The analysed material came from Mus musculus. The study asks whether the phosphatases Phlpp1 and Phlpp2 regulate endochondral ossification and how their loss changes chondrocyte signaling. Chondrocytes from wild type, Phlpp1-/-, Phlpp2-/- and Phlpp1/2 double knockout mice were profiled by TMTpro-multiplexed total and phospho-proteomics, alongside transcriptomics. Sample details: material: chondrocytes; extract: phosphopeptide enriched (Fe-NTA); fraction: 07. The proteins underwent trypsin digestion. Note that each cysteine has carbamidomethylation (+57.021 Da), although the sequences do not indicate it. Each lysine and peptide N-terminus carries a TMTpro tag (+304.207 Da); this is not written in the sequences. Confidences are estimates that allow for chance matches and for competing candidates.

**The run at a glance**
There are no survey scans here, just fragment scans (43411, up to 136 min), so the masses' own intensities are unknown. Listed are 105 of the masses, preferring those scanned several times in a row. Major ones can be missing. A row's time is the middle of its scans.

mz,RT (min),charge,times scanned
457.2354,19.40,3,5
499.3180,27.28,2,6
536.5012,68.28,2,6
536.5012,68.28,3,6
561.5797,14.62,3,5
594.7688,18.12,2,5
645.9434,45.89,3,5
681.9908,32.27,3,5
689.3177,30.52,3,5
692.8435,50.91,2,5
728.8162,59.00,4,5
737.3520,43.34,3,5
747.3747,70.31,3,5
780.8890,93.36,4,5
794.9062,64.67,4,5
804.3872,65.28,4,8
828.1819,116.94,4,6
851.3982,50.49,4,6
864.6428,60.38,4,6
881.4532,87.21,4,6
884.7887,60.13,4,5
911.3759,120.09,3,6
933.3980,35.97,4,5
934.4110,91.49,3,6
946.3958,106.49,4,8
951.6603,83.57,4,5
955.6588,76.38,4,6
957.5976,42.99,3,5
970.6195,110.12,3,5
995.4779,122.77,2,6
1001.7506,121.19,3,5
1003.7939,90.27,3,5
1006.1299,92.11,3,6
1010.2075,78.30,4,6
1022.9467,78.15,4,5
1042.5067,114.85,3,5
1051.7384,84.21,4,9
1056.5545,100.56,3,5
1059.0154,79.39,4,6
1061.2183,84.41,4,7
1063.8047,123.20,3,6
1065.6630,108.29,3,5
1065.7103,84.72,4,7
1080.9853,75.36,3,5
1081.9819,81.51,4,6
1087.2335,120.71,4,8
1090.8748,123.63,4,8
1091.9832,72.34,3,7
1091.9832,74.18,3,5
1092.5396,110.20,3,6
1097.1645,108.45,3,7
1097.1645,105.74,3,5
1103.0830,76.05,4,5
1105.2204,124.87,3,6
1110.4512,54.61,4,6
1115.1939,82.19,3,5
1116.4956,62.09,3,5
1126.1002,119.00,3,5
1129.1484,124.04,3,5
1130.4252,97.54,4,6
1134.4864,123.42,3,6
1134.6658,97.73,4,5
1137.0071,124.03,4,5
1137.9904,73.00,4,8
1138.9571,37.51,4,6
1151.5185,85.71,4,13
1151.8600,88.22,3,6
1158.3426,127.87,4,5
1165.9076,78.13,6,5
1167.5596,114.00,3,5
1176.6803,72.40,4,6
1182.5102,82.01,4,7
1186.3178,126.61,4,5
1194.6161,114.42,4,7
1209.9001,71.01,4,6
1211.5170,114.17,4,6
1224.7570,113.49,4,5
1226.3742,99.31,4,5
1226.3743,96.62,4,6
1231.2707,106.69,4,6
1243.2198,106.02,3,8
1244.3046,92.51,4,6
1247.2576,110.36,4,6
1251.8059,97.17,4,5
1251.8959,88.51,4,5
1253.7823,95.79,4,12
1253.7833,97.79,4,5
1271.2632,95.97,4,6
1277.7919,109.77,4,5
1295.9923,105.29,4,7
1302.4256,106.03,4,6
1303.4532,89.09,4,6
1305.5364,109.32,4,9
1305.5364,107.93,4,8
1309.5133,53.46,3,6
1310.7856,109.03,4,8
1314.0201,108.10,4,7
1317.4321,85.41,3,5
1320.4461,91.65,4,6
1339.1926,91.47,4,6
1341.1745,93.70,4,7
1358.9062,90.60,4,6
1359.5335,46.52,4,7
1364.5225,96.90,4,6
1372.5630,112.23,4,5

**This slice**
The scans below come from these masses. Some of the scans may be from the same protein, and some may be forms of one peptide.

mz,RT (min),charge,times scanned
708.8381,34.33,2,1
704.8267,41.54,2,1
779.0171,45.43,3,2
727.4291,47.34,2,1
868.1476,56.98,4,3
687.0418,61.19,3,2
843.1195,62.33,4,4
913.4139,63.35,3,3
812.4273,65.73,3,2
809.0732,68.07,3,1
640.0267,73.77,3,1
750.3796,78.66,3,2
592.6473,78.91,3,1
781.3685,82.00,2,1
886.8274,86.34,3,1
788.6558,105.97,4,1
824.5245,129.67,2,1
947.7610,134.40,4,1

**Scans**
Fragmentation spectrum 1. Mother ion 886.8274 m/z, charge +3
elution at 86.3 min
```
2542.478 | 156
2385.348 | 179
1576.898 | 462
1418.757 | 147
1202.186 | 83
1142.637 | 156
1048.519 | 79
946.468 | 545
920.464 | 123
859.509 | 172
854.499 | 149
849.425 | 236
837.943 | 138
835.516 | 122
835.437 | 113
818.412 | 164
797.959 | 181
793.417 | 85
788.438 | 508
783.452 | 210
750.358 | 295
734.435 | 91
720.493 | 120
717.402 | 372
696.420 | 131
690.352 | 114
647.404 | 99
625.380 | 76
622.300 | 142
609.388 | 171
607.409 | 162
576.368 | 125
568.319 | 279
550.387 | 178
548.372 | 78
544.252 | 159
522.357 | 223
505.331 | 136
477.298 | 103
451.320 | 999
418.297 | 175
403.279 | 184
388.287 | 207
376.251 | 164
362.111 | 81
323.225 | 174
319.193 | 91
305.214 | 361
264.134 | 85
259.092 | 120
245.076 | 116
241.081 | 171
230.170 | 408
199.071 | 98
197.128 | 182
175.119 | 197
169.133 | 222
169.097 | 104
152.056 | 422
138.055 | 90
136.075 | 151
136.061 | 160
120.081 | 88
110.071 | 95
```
Ions assigned: 451.320 y1, 550.387 y2, 607.409 y3, 720.493 y4, 835.516 y5, 376.251 b1, 477.298 b2, 576.368 b3, 647.404 b4, 734.435 b5, 548.372 a3, 120.081 imm(F), 305.214 tag ion
Matches:
- ATVASS(+79.97)SQKFQDLGVK | 0.65
- ATVASSS(+79.97)QKFQDLGVK | 0.30
Positional isomers that this scan does not fully resolve.

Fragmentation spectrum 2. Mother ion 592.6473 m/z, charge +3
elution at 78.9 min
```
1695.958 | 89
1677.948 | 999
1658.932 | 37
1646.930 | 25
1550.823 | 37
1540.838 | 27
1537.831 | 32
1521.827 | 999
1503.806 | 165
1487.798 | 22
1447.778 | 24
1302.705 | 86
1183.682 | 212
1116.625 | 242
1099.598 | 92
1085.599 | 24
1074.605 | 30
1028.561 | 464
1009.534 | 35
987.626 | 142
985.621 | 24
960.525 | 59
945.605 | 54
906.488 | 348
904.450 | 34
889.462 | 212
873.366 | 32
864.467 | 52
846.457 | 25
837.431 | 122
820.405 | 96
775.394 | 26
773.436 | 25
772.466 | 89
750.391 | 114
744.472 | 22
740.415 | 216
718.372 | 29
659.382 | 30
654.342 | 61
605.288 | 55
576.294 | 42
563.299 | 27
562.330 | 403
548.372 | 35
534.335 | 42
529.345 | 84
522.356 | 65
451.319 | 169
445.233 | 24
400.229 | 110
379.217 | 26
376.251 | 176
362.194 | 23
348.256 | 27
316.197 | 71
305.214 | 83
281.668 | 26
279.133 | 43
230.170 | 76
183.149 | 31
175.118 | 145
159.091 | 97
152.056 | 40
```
Ions assigned: 175.118 y1, 400.229 y3, 740.415 y6, 376.251 b1, 562.330 b2, 659.382 b3, 772.466 b4, 362.194 y6-NH3++, 906.488 y8-H3PO4, 1116.625 y10-H3PO4, 1302.705 y11-H3PO4, 348.256 a1, 534.335 a2, 744.472 a4, 159.091 imm(W), 305.214 tag ion
Matches:
- AWPLPS(+79.97)PSRPQR | 0.98

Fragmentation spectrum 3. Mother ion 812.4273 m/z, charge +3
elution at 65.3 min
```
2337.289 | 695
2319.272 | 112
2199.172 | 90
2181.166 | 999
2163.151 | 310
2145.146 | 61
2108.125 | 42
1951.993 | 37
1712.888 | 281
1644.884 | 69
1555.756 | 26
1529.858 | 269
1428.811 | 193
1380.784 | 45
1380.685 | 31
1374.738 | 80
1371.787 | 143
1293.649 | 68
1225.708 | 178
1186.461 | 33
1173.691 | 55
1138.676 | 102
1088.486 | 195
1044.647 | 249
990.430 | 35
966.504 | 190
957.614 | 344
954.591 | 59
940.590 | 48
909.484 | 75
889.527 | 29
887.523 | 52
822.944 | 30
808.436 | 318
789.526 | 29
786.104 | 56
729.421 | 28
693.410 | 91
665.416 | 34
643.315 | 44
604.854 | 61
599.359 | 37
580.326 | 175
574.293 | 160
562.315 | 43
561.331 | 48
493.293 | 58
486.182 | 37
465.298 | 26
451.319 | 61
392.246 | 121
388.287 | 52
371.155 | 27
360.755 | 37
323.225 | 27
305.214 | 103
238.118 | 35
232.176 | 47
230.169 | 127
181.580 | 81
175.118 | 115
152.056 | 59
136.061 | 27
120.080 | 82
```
Ions assigned: 175.118 y1, 360.755 y3++, 392.246 b1, 493.293 b2, 580.326 b3, 693.410 b4, 808.436 b5, 909.484 b6, 966.504 b7, 1293.649 b10, 1380.685 b11, 789.526 y4-H3PO4, 957.614 y6-H3PO4, 1044.647 y7-H3PO4, 1173.691 y8-H3PO4, 1371.787 y10-H3PO4, 1428.811 y11-H3PO4, 1529.858 y12-H3PO4, 1644.884 y13-H3PO4, 822.944 y13-H3PO4++, 562.315 b3-H2O, 465.298 a2, 665.416 a4, 371.155 internal-DTGP, 305.214 tag ion
Matches:
- STSIDTGPTESPAS(+79.97)LKR | 0.99

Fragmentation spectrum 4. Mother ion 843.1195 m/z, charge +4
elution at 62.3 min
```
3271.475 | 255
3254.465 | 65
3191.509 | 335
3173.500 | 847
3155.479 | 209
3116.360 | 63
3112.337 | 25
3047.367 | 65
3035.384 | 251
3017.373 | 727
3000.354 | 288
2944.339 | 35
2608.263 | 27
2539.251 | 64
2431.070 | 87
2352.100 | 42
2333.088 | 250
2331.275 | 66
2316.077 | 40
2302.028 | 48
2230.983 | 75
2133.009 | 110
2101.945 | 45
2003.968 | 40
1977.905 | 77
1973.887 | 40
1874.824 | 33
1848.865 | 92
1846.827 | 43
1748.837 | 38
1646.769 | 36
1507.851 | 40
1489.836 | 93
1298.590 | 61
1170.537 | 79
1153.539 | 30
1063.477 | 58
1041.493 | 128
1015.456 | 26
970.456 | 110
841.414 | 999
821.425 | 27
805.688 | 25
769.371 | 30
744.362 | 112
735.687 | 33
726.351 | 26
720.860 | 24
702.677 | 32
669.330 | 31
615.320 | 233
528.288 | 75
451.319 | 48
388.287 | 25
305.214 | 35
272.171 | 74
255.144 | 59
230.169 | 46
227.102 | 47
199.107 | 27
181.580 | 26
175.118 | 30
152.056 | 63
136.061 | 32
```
Ions assigned: no assignments
Matches: unknown

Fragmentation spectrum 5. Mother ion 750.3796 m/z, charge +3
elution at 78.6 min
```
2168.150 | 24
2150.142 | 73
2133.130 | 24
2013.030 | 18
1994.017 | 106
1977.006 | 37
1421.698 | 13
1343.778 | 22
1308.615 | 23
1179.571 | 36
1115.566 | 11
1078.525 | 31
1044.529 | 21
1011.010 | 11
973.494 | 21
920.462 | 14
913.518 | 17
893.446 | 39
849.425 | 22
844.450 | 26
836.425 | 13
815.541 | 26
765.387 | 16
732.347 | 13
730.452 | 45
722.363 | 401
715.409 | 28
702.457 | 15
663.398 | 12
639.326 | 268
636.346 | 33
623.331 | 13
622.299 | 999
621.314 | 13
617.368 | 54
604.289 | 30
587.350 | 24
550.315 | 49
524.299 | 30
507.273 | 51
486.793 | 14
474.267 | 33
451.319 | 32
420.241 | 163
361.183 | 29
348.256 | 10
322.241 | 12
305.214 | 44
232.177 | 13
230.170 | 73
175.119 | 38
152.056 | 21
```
Ions assigned: 175.119 y1, 636.346 y6, 765.387 y7, 836.425 y8, 893.446 y9, 1078.525 y11, 1179.571 y12, 1308.615 y13, 1421.698 y14, 617.368 b3-H3PO4, 730.452 b4-H3PO4, 486.793 b6-H3PO4++, 305.214 tag ion
Matches:
- RSS(+79.97)LIETGQGAEGGFSLR | 0.50
- RS(+79.97)SLIETGQGAEGGFSLR | 0.40
Positional isomers that this scan does not fully resolve.

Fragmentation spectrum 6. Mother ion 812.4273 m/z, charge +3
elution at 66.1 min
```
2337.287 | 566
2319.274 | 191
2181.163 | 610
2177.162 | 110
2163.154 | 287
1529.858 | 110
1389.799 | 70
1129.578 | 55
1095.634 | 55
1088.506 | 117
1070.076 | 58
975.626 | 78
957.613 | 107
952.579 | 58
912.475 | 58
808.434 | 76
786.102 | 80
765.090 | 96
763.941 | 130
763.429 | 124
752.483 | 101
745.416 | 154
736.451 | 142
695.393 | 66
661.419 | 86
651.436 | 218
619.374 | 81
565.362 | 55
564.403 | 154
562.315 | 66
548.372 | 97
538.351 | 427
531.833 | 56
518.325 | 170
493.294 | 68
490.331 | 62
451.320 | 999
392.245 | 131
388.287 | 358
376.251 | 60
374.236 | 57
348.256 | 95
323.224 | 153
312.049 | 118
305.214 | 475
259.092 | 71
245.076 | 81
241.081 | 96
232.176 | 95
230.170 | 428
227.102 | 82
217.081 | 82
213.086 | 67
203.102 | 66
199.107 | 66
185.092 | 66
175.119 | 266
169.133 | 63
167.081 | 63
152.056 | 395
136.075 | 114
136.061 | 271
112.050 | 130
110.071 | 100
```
The same precursor as scan 3. A modification may sit on another residue here, which would move the fragments between the two sites. Recurring here: that scan's b1, b2, b5 and y1.
Ions assigned: 175.119 y1, 975.626 y6, 531.833 y7++, 1389.799 y10, 392.245 b1, 493.294 b2, 808.434 b5, 957.613 y6-H2O, 1529.858 y12-H3PO4, 562.315 b3-H2O, 305.214 tag ion
Matches:
- STSIDT(+79.97)GPTESPASLKR | 0.80
- STS(+79.97)IDTGPTESPASLKR | 0.05
Positional isomers that this scan does not fully resolve.

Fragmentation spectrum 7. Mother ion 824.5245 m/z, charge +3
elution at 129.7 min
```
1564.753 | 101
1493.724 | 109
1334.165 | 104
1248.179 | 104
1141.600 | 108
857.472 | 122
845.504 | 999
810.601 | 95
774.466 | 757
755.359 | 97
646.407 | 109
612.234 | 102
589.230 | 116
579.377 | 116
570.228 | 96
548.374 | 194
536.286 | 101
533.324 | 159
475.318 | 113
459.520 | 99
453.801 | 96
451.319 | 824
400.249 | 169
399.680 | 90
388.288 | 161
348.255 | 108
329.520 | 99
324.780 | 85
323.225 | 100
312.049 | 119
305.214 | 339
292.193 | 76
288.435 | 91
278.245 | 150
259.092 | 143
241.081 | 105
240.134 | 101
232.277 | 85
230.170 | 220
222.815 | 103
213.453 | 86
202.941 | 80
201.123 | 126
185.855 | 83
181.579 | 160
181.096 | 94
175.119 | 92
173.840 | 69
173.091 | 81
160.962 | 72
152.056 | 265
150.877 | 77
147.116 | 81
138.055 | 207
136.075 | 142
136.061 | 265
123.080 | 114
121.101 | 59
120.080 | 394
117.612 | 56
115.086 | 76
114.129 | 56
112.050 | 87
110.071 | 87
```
Ions assigned: no assignments
Matches: unassigned

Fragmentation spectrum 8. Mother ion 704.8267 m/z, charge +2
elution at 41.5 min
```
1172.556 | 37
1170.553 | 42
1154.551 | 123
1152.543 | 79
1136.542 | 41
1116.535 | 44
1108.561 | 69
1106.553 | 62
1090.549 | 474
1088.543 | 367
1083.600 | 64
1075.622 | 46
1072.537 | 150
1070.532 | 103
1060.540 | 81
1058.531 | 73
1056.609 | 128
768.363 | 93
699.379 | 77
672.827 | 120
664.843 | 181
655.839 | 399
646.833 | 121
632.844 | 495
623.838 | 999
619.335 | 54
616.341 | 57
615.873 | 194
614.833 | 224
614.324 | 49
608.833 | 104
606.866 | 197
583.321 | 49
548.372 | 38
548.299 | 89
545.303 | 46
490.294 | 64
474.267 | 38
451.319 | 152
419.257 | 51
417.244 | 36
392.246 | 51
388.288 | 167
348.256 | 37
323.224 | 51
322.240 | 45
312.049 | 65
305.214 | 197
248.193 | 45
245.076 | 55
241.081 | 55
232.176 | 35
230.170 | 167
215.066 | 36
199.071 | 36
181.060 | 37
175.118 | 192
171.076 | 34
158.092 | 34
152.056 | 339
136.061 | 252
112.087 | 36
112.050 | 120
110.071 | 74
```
Ions assigned: 175.118 y1, 417.244 y3, 474.267 y4, 545.303 y5, 616.341 y6, 392.246 b1, 158.092 y1-NH3, 699.379 y7-CH4SO, 548.299 b3-H3PO4, 655.839 parent-H3PO4++, 672.827 parent-CH4SO++, 112.087 imm(R-NH3), 305.214 tag ion
Matches:
- SSS(+79.97)M(+15.99)AAGLER | 0.45
- SS(+79.97)SM(+15.99)AAGLER | 0.40
Positional isomers that this scan does not fully resolve.

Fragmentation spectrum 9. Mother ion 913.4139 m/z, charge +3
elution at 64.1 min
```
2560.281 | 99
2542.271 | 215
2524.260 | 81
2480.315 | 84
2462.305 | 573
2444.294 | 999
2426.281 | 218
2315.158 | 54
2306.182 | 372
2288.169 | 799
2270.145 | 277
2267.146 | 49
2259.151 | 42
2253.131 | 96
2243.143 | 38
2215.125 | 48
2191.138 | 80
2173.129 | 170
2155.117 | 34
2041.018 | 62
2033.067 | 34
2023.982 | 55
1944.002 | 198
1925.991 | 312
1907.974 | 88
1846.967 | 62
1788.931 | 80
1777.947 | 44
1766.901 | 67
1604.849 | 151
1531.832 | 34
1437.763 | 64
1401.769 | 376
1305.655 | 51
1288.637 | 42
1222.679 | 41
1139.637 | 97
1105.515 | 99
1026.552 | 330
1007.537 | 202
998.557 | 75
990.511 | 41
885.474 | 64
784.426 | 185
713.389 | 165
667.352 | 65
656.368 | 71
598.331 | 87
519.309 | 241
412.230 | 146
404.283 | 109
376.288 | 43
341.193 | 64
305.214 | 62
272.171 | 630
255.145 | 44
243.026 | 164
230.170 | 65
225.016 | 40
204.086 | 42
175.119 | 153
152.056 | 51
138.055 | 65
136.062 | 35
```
Ions assigned: 175.119 y1, 272.171 y2, 404.283 b1, 519.309 b2, 656.368 b3, 713.389 b4, 784.426 b5, 1026.552 b7, 1139.637 b8, 255.145 y2-NH3, 341.193 y3-H3PO4, 412.230 y4-H3PO4, 598.331 y6-H3PO4, 1105.515 y10-H3PO4, 1222.679 b9-H2O, 1437.763 b11-H3PO4, 1777.947 b14-H3PO4, 376.288 a1, 998.557 a7, 305.214 tag ion
Matches:
- VDHGAEIITQS(+79.97)PSRS(+79.97)SVAS(+79.97)PR | 0.55
- VDHGAEIITQS(+79.97)PS(+79.97)RSSVAS(+79.97)PR | 0.30
- VDHGAEIIT(+79.97)QSPSRS(+79.97)SVAS(+79.97)PR | 0.05
Positional isomers that this scan does not fully resolve.

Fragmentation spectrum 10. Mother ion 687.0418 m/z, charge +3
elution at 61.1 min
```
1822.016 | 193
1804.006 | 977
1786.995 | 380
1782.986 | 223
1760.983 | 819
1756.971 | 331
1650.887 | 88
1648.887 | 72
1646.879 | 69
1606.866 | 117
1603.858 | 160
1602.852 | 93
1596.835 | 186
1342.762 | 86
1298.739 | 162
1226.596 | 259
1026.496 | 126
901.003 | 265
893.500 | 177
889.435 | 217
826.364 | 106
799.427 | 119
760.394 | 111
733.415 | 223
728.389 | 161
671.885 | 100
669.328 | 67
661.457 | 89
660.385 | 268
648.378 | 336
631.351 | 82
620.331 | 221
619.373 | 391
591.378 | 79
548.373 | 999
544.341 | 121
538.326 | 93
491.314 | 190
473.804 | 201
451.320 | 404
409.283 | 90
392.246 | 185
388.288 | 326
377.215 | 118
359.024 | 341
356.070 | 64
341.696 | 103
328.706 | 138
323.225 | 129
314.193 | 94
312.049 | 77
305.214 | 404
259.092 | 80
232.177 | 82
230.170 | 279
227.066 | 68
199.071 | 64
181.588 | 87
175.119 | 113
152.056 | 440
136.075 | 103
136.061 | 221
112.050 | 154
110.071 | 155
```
Ions assigned: 451.320 y1, 548.373 y2, 661.457 y3, 409.283 y4++, 473.804 y5++, 538.326 y6++, 392.246 b1, 491.314 b2, 619.373 b3, 1342.762 y9-H3PO4, 671.885 y9-H3PO4++, 591.378 a3, 305.214 tag ion
Matches:
- SVQPTS(+79.97)EERIPK | 0.65
- SVQPT(+79.97)SEERIPK | 0.35
Positional isomers that this scan does not fully resolve.

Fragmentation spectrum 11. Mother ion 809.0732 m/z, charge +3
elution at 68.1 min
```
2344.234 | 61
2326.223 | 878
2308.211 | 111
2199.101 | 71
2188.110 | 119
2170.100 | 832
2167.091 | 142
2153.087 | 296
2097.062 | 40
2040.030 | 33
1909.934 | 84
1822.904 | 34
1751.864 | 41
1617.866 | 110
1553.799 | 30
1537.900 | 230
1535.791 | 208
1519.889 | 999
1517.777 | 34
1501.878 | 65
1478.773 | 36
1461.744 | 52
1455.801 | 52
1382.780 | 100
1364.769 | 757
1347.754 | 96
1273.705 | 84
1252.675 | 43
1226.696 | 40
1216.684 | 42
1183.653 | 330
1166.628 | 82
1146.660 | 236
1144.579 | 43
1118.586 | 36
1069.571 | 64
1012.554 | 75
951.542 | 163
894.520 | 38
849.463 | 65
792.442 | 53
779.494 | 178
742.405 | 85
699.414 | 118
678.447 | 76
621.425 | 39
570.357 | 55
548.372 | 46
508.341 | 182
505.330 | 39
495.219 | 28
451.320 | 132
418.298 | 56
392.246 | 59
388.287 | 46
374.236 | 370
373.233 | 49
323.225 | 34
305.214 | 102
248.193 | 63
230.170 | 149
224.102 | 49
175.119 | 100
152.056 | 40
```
Ions assigned: 175.119 y1, 699.414 y7, 1183.653 y12, 418.298 b1, 505.330 b2, 792.442 b5, 849.463 b6, 1012.554 y10-NH3, 1069.571 y11-NH3, 1166.628 y12-NH3, 1252.675 y13-H3PO4, 1478.773 y15-H3PO4, 1535.791 y16-H3PO4, 1751.864 y18-H3PO4, 1822.904 y19-H3PO4, 1909.934 y20-H3PO4, 1144.579 b9-H3PO4, 2040.030 b19-H3PO4, 548.372 a3, 305.214 tag ion
Matches:
- LSASEGPES(+79.97)PGSSRPSVAGLR | 0.99

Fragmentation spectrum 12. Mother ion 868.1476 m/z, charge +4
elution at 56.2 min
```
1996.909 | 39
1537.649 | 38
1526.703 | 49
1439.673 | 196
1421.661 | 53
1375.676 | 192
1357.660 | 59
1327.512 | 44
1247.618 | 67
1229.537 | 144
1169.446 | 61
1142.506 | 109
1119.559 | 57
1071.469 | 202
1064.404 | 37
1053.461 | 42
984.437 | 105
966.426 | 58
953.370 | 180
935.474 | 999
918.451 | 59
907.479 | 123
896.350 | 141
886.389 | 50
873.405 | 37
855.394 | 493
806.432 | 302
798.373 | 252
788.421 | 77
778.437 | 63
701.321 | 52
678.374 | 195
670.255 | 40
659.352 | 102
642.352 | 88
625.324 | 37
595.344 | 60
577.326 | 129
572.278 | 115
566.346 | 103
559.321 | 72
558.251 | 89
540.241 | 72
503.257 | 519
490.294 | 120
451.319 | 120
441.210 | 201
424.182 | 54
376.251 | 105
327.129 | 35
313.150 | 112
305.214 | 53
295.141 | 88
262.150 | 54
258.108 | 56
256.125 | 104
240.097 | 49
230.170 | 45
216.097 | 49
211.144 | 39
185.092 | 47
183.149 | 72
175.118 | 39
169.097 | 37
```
Ions assigned: 175.118 y1, 262.150 y2, 503.257 y5, 670.255 y6, 896.350 y8, 953.370 y9, 1169.446 y11, 1327.512 y13, 1537.649 y15, 376.251 b1, 490.294 b2, 577.326 b3, 678.374 b4, 806.432 b5, 935.474 b6, 1119.559 b8, 1247.618 b9, 1375.676 b10, 572.278 y6-H3PO4, 701.321 y7-H3PO4, 798.373 y8-H3PO4, 855.394 y9-H3PO4, 984.437 y10-H3PO4, 1064.404 y10-H2O, 1071.469 y11-H3PO4, 1142.506 y12-H3PO4, 1229.537 y13-H3PO4, 1439.673 y15-H3PO4, 1526.703 y16-H3PO4, 1996.909 y22-H3PO4, 788.421 b5-H2O, 918.451 b6-NH3, 1357.660 b10-H2O, 778.437 a5, 907.479 a6, 169.097 internal-PA, 183.149 internal-PL-CO, 185.092 internal-PS, 211.144 internal-PL, 216.097 internal-SQ, 240.097 internal-QE-H2O, 258.108 internal-QE, 295.141 internal-PSQ-H2O, 313.150 internal-PSQ, 441.210 internal-PSQQ, 305.214 tag ion
Matches:
- ANSTQEPSQQPASSGASPLSASEGPES(+79.97)PGSSR | 0.99

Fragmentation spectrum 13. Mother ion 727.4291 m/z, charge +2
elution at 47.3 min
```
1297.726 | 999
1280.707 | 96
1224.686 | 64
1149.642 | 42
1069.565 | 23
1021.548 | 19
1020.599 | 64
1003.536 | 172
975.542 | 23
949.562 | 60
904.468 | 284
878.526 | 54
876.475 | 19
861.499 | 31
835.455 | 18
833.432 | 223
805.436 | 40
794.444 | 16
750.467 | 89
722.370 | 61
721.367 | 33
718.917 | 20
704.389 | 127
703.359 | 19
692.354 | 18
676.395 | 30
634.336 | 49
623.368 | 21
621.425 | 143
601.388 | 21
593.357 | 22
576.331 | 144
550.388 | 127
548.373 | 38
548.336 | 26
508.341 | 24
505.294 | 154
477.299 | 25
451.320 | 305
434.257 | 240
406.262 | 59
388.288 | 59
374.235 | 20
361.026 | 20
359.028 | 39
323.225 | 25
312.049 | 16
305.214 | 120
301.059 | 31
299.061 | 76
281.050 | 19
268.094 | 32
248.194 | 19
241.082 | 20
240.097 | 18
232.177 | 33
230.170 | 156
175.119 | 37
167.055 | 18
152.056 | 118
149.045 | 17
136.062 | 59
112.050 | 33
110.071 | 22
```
Ions assigned: 451.320 y1, 550.388 y2, 621.425 y3, 750.467 y4, 878.526 y5, 949.562 y6, 1020.599 y7, 434.257 b1, 505.294 b2, 576.331 b3, 704.389 b4, 833.432 b5, 904.468 b6, 1003.536 b7, 861.499 y5-NH3, 406.262 a1, 477.299 a2, 548.336 a3, 676.395 a4, 805.436 a5, 876.475 a6, 975.542 a7, 718.917 parent-NH3++, 305.214 tag ion
Matches:
- EAAQEAVK | 0.99

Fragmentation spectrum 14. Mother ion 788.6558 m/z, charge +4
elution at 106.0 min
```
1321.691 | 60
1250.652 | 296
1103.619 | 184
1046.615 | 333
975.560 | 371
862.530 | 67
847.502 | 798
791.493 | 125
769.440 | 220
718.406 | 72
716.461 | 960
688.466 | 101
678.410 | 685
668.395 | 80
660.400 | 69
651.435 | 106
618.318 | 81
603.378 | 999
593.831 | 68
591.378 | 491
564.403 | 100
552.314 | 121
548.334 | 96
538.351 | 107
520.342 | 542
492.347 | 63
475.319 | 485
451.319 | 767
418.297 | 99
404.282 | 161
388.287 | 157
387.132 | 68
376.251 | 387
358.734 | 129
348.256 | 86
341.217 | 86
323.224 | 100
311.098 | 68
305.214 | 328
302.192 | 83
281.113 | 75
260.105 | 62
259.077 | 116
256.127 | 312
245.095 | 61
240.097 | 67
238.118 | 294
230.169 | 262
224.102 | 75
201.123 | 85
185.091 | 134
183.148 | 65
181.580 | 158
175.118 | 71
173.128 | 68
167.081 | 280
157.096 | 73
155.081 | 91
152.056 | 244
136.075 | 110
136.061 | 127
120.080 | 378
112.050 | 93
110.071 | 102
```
Ions assigned: 451.319 y1, 618.318 y2, 376.251 b1, 475.319 b2, 603.378 b3, 716.461 b4, 847.502 b5, 975.560 b6, 1103.619 b7, 1250.652 b8, 1321.691 b9, 520.342 y2-H3PO4, 591.378 y3-H3PO4, 678.410 y4-H3PO4, 791.493 y5-H3PO4, 862.530 y6-H3PO4, 1046.615 y8-H3PO4, 348.256 a1, 688.466 a4, 157.096 internal-PS-CO, 167.081 internal-PS-H2O, 173.128 internal-SI-CO, 185.091 internal-PS, 201.123 internal-SI, 238.118 internal-PSA-H2O, 256.127 internal-PSA, 260.105 internal-MQ, 341.217 internal-VQL, 305.214 tag ion
Matches:
- AVQLMQQM(+15.99)ANSNGSILPSALSAS(+79.97)K via the M+1 peak | 0.90

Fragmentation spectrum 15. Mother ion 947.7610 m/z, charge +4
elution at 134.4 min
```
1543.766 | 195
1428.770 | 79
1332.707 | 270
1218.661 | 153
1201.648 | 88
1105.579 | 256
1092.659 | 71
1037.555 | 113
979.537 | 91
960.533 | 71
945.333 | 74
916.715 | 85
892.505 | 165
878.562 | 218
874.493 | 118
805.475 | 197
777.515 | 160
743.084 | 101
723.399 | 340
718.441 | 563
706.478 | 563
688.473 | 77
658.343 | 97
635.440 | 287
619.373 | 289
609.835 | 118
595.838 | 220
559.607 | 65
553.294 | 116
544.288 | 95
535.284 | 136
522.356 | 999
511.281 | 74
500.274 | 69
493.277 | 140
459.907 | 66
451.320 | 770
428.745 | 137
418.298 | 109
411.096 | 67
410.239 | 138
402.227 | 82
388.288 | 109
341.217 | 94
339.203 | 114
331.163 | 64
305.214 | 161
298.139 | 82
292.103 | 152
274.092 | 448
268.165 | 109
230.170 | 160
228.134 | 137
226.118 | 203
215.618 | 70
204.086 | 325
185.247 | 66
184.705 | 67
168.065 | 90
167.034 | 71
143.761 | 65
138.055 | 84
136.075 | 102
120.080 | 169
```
Ions assigned: 451.320 y1, 522.356 y2, 635.440 y3, 706.478 y4, 777.515 y5, 878.562 y6, 1092.659 y8, 418.298 b1, 619.373 b3, 718.441 b4, 805.475 b5, 892.505 b6, 979.537 b7, 1543.766 b12, 874.493 b6-H2O, 1105.579 b9-H3PO4, 1218.661 b10-H3PO4, 1332.707 b11-H3PO4, 226.118 internal-PQ, 228.134 internal-IN, 339.203 internal-PQL, 341.217 internal-INL, 410.239 internal-PQLA, 305.214 tag ion
Matches:
- LSNVSSSGS(+79.97)INLLESPQLATLAEDVTAALAK | 0.85
- LSNVSSS(+79.97)GSINLLESPQLATLAEDVTAALAK | 0.10
Positional isomers that this scan does not fully resolve.

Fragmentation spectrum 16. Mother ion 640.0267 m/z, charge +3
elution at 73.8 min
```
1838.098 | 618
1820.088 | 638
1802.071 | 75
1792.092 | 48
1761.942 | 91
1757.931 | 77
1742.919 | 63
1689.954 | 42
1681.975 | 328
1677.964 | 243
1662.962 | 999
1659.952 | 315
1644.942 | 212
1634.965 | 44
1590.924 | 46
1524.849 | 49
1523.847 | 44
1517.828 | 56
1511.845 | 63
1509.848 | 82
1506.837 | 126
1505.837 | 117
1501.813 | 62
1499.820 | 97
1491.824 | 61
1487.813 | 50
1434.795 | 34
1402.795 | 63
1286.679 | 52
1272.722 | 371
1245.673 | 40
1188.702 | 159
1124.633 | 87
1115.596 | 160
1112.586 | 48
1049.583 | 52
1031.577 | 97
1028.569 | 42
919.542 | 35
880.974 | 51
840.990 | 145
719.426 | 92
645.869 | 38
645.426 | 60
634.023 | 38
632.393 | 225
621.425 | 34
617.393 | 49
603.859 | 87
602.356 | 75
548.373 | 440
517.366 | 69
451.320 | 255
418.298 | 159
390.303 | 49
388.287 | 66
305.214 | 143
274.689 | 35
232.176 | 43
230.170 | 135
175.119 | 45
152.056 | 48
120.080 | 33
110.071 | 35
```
Ions assigned: 451.320 y1, 548.373 y2, 274.689 y2++, 1286.679 y8, 418.298 b1, 517.366 b2, 632.393 b3, 719.426 b4, 919.542 b6, 602.356 b8++, 617.393 y3-H3PO4, 1188.702 y8-H3PO4, 1402.795 y10-H3PO4, 1272.722 b9-H3PO4, 390.303 a1, 634.023 parent-H2O+++, 305.214 tag ion
Matches:
- LVDSLSQRS(+79.97)PK | 0.99

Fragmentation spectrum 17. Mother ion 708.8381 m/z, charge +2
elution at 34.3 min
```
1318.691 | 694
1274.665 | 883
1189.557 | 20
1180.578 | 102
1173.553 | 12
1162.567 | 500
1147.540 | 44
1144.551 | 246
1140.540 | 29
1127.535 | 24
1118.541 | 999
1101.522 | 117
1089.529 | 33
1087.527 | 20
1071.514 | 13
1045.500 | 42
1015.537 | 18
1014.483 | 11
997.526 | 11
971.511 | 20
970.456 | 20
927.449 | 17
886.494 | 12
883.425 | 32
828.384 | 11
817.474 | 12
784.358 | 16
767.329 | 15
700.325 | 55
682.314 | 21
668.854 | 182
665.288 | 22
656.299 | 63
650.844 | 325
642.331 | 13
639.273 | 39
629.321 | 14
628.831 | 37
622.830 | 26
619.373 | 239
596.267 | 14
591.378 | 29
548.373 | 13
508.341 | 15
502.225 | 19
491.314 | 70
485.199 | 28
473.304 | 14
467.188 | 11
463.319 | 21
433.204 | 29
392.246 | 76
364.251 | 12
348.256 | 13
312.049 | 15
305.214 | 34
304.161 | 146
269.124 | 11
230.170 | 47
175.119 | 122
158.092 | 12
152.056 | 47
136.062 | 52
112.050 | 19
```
Ions assigned: 175.119 y1, 304.161 y2, 433.204 y3, 392.246 b1, 491.314 b2, 619.373 b3, 817.474 b5, 158.092 y1-NH3, 502.225 y4-H3PO4, 828.384 y7-H3PO4, 927.449 y8-H3PO4, 473.304 b2-H2O, 886.494 b6-H3PO4, 1015.537 b7-H3PO4, 364.251 a1, 463.319 a2, 591.378 a3, 700.325 parent-NH3++, 305.214 tag ion
Matches:
- SVQPTS(+79.97)EER | 0.98

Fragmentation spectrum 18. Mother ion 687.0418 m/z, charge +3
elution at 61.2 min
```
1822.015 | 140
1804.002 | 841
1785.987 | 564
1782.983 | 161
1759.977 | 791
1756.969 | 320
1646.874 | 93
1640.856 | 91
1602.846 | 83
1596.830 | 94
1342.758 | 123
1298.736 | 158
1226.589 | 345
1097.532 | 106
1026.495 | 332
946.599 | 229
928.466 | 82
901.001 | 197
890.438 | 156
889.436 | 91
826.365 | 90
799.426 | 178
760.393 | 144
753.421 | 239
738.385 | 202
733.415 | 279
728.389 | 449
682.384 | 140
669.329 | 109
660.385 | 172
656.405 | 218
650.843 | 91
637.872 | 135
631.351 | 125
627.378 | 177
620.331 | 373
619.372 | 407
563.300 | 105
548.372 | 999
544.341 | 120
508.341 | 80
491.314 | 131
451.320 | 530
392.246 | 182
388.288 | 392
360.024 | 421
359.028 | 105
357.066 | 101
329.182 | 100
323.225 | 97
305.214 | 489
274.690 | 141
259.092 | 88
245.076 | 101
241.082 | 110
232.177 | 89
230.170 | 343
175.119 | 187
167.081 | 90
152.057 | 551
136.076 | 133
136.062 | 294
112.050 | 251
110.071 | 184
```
Compared with scan 17, this peptide measures about 642.44 Da heavier. Recurring here: that scan's b1, b2 and b3. Moved by the same mass: scan 17's y2 to 946.599 (y5 here).
Ions assigned: 451.320 y1, 548.372 y2, 274.690 y2++, 946.599 y5, 392.246 b1, 491.314 b2, 619.372 b3, 1342.758 y9-H3PO4, 650.843 b9-H3PO4++, 305.214 tag ion
Matches:
- SVQPTS(+79.97)EERIPK | 0.55
- SVQPT(+79.97)SEERIPK | 0.40
Positional isomers that this scan does not fully resolve.

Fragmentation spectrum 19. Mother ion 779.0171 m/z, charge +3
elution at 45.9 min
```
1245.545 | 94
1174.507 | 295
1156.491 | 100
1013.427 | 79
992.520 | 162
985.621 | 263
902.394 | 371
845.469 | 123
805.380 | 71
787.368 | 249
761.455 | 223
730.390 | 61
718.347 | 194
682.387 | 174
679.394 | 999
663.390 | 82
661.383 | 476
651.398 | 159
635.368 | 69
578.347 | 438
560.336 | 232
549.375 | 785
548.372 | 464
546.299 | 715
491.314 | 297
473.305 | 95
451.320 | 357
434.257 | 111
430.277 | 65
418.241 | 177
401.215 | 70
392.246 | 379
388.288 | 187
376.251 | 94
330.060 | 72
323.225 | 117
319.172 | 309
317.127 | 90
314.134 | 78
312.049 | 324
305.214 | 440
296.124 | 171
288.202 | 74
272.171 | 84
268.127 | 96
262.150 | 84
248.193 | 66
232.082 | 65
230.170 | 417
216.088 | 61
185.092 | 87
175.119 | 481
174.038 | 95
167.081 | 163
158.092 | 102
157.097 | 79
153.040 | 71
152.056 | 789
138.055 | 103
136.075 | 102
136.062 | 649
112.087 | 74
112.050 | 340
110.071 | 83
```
Ions assigned: 175.119 y1, 262.150 y2, 319.172 y3, 418.241 y4, 546.299 y6, 718.347 y8, 392.246 b1, 491.314 b2, 578.347 b3, 679.394 b4, 992.520 b7, 158.092 y1-NH3, 401.215 y4-NH3, 787.368 y9-H3PO4, 902.394 y10-H3PO4, 1174.507 y13-H3PO4, 1245.545 y14-H3PO4, 473.305 b2-H2O, 560.336 b3-H2O, 661.383 b4-H2O, 845.469 b6-H2O, 651.398 a4, 157.097 internal-VG, 167.081 internal-PS-H2O, 185.092 internal-PS, 296.124 internal-PSE-H2O, 314.134 internal-PSE, 112.087 imm(R-NH3), 305.214 tag ion
Matches:
- SVSTPSEAGSQDS(+79.97)GDGAVGSR | 0.95

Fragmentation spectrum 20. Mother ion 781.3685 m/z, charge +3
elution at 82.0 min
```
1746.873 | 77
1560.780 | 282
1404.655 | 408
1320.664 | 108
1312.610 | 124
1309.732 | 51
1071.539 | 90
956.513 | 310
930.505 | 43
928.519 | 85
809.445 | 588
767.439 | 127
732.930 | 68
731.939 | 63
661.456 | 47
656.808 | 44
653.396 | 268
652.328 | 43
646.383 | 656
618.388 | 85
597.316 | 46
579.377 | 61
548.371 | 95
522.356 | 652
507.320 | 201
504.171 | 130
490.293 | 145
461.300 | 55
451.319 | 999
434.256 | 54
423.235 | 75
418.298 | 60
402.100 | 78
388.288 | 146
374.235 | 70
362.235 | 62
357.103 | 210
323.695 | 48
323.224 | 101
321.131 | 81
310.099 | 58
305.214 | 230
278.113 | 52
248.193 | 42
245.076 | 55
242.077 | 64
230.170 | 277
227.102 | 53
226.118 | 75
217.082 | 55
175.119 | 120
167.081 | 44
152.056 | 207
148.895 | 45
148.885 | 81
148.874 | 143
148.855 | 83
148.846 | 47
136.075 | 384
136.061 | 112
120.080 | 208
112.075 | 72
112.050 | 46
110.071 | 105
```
Ions assigned: no assignments
Matches: no confident match

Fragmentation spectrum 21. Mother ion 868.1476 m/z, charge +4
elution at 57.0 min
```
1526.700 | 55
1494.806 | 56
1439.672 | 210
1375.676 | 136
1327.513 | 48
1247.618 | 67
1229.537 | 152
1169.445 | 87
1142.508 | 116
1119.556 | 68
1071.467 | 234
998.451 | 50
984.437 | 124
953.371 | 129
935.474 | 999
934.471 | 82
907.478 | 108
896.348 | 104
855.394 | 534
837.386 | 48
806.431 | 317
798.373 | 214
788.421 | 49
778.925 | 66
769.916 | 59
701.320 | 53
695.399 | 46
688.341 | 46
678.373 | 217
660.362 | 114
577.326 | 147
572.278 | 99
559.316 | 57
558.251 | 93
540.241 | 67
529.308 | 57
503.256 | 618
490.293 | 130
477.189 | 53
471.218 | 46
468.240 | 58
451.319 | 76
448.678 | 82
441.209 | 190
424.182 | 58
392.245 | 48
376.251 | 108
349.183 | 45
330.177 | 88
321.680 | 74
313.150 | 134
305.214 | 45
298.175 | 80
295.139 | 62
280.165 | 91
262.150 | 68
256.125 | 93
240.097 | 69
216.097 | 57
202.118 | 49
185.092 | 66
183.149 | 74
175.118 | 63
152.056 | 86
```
The same precursor as scan 12. Shared peaks include that scan's b10, y1, y2, y5, y8, y9, y11 and y13.
Ions assigned: 175.118 y1, 262.150 y2, 349.183 y3, 503.256 y5, 896.348 y8, 448.678 y8++, 953.371 y9, 477.189 y9++, 1169.445 y11, 1327.513 y13, 376.251 b1, 490.293 b2, 577.326 b3, 678.373 b4, 806.431 b5, 935.474 b6, 1119.556 b8, 1247.618 b9, 1375.676 b10, 572.278 y6-H3PO4, 701.320 y7-H3PO4, 798.373 y8-H3PO4, 855.394 y9-H3PO4, 984.437 y10-H3PO4, 1071.467 y11-H3PO4, 1142.508 y12-H3PO4, 1229.537 y13-H3PO4, 1439.672 y15-H3PO4, 1526.700 y16-H3PO4, 559.316 b3-H2O, 660.362 b4-H2O, 788.421 b5-H2O, 907.478 a6, 185.092 internal-PS, 216.097 internal-SQ, 280.165 internal-SPL-H2O, 295.139 internal-PSQ-H2O, 298.175 internal-SPL, 313.150 internal-PSQ, 441.209 internal-PSQQ, 471.218 internal-PASSGA, 305.214 tag ion
Matches:
- ANSTQEPSQQPASSGASPLSASEGPES(+79.97)PGSSR | 0.99

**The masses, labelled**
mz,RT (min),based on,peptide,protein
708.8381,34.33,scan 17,SVQPTS(+79.97)EER,Septin9
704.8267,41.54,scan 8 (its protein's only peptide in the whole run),SSS(+79.97)M(+15.99)AAGLER (site uncertain),Baiap2 (rests on one peptide)
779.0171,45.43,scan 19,SVSTPSEAGSQDS(+79.97)GDGAVGSR,Dync1i2
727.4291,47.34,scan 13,EAAQEAVK,Hnrnpr
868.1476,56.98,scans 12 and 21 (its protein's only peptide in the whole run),ANSTQEPSQQPASSGASPLSASEGPES(+79.97)PGSSR,Pdlim5 (rests on one peptide)
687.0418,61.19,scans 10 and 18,SVQPTS(+79.97)EERIPK (site uncertain),Septin9
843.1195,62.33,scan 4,no label,-
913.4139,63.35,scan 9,VDHGAEIITQS(+79.97)PSRS(+79.97)SVAS(+79.97)PR (site uncertain),Map2
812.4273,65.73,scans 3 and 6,STSIDTGPTESPAS(+79.97)LKR,Itsn1
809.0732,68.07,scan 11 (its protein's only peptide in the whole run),LSASEGPES(+79.97)PGSSRPSVAGLR,Pdlim5 (rests on one peptide)
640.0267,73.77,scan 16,LVDSLSQRS(+79.97)PK,Septin9
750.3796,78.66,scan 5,RSS(+79.97)LIETGQGAEGGFSLR (site uncertain),Rgs3
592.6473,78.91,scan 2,AWPLPS(+79.97)PSRPQR,Tjap1
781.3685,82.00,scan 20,no label,-
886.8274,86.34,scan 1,ATVASS(+79.97)SQKFQDLGVK (site uncertain),Septin9
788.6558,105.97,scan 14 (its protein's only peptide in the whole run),AVQLMQQM(+15.99)ANSNGSILPSALSAS(+79.97)K via the M+1 peak,Baiap2 (rests on one peptide)
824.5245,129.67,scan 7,no label,-
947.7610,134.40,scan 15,LSNVSSSGS(+79.97)INLLESPQLATLAEDVTAALAK (site uncertain),Map2

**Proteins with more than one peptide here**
- Scans 1, 10, 16, 17 and 18: 4 peptides of Septin-9 (Septin9, Q80UG5). These scans cover residues 54-69, 77-87 and 325-336 of its 583 residues.
- Scans 8 and 14: 2 peptides of BAR/IMD domain-containing adapter protein 2 (Baiap2, Q8BKX1). These scans cover residues 240-263 and 365-374 of its 535 residues.
- Scans 9 and 15: 2 peptides of Microtubule-associated protein 2 (Map2, P20357). These scans cover residues 1773-1793 and 1795-1825 of its 1828 residues.
- Scans 11, 12 and 21: 2 peptides of PDZ and LIM domain protein 5 (Pdlim5, Q8CI51). These scans cover residues 306-344 of its 591 residues.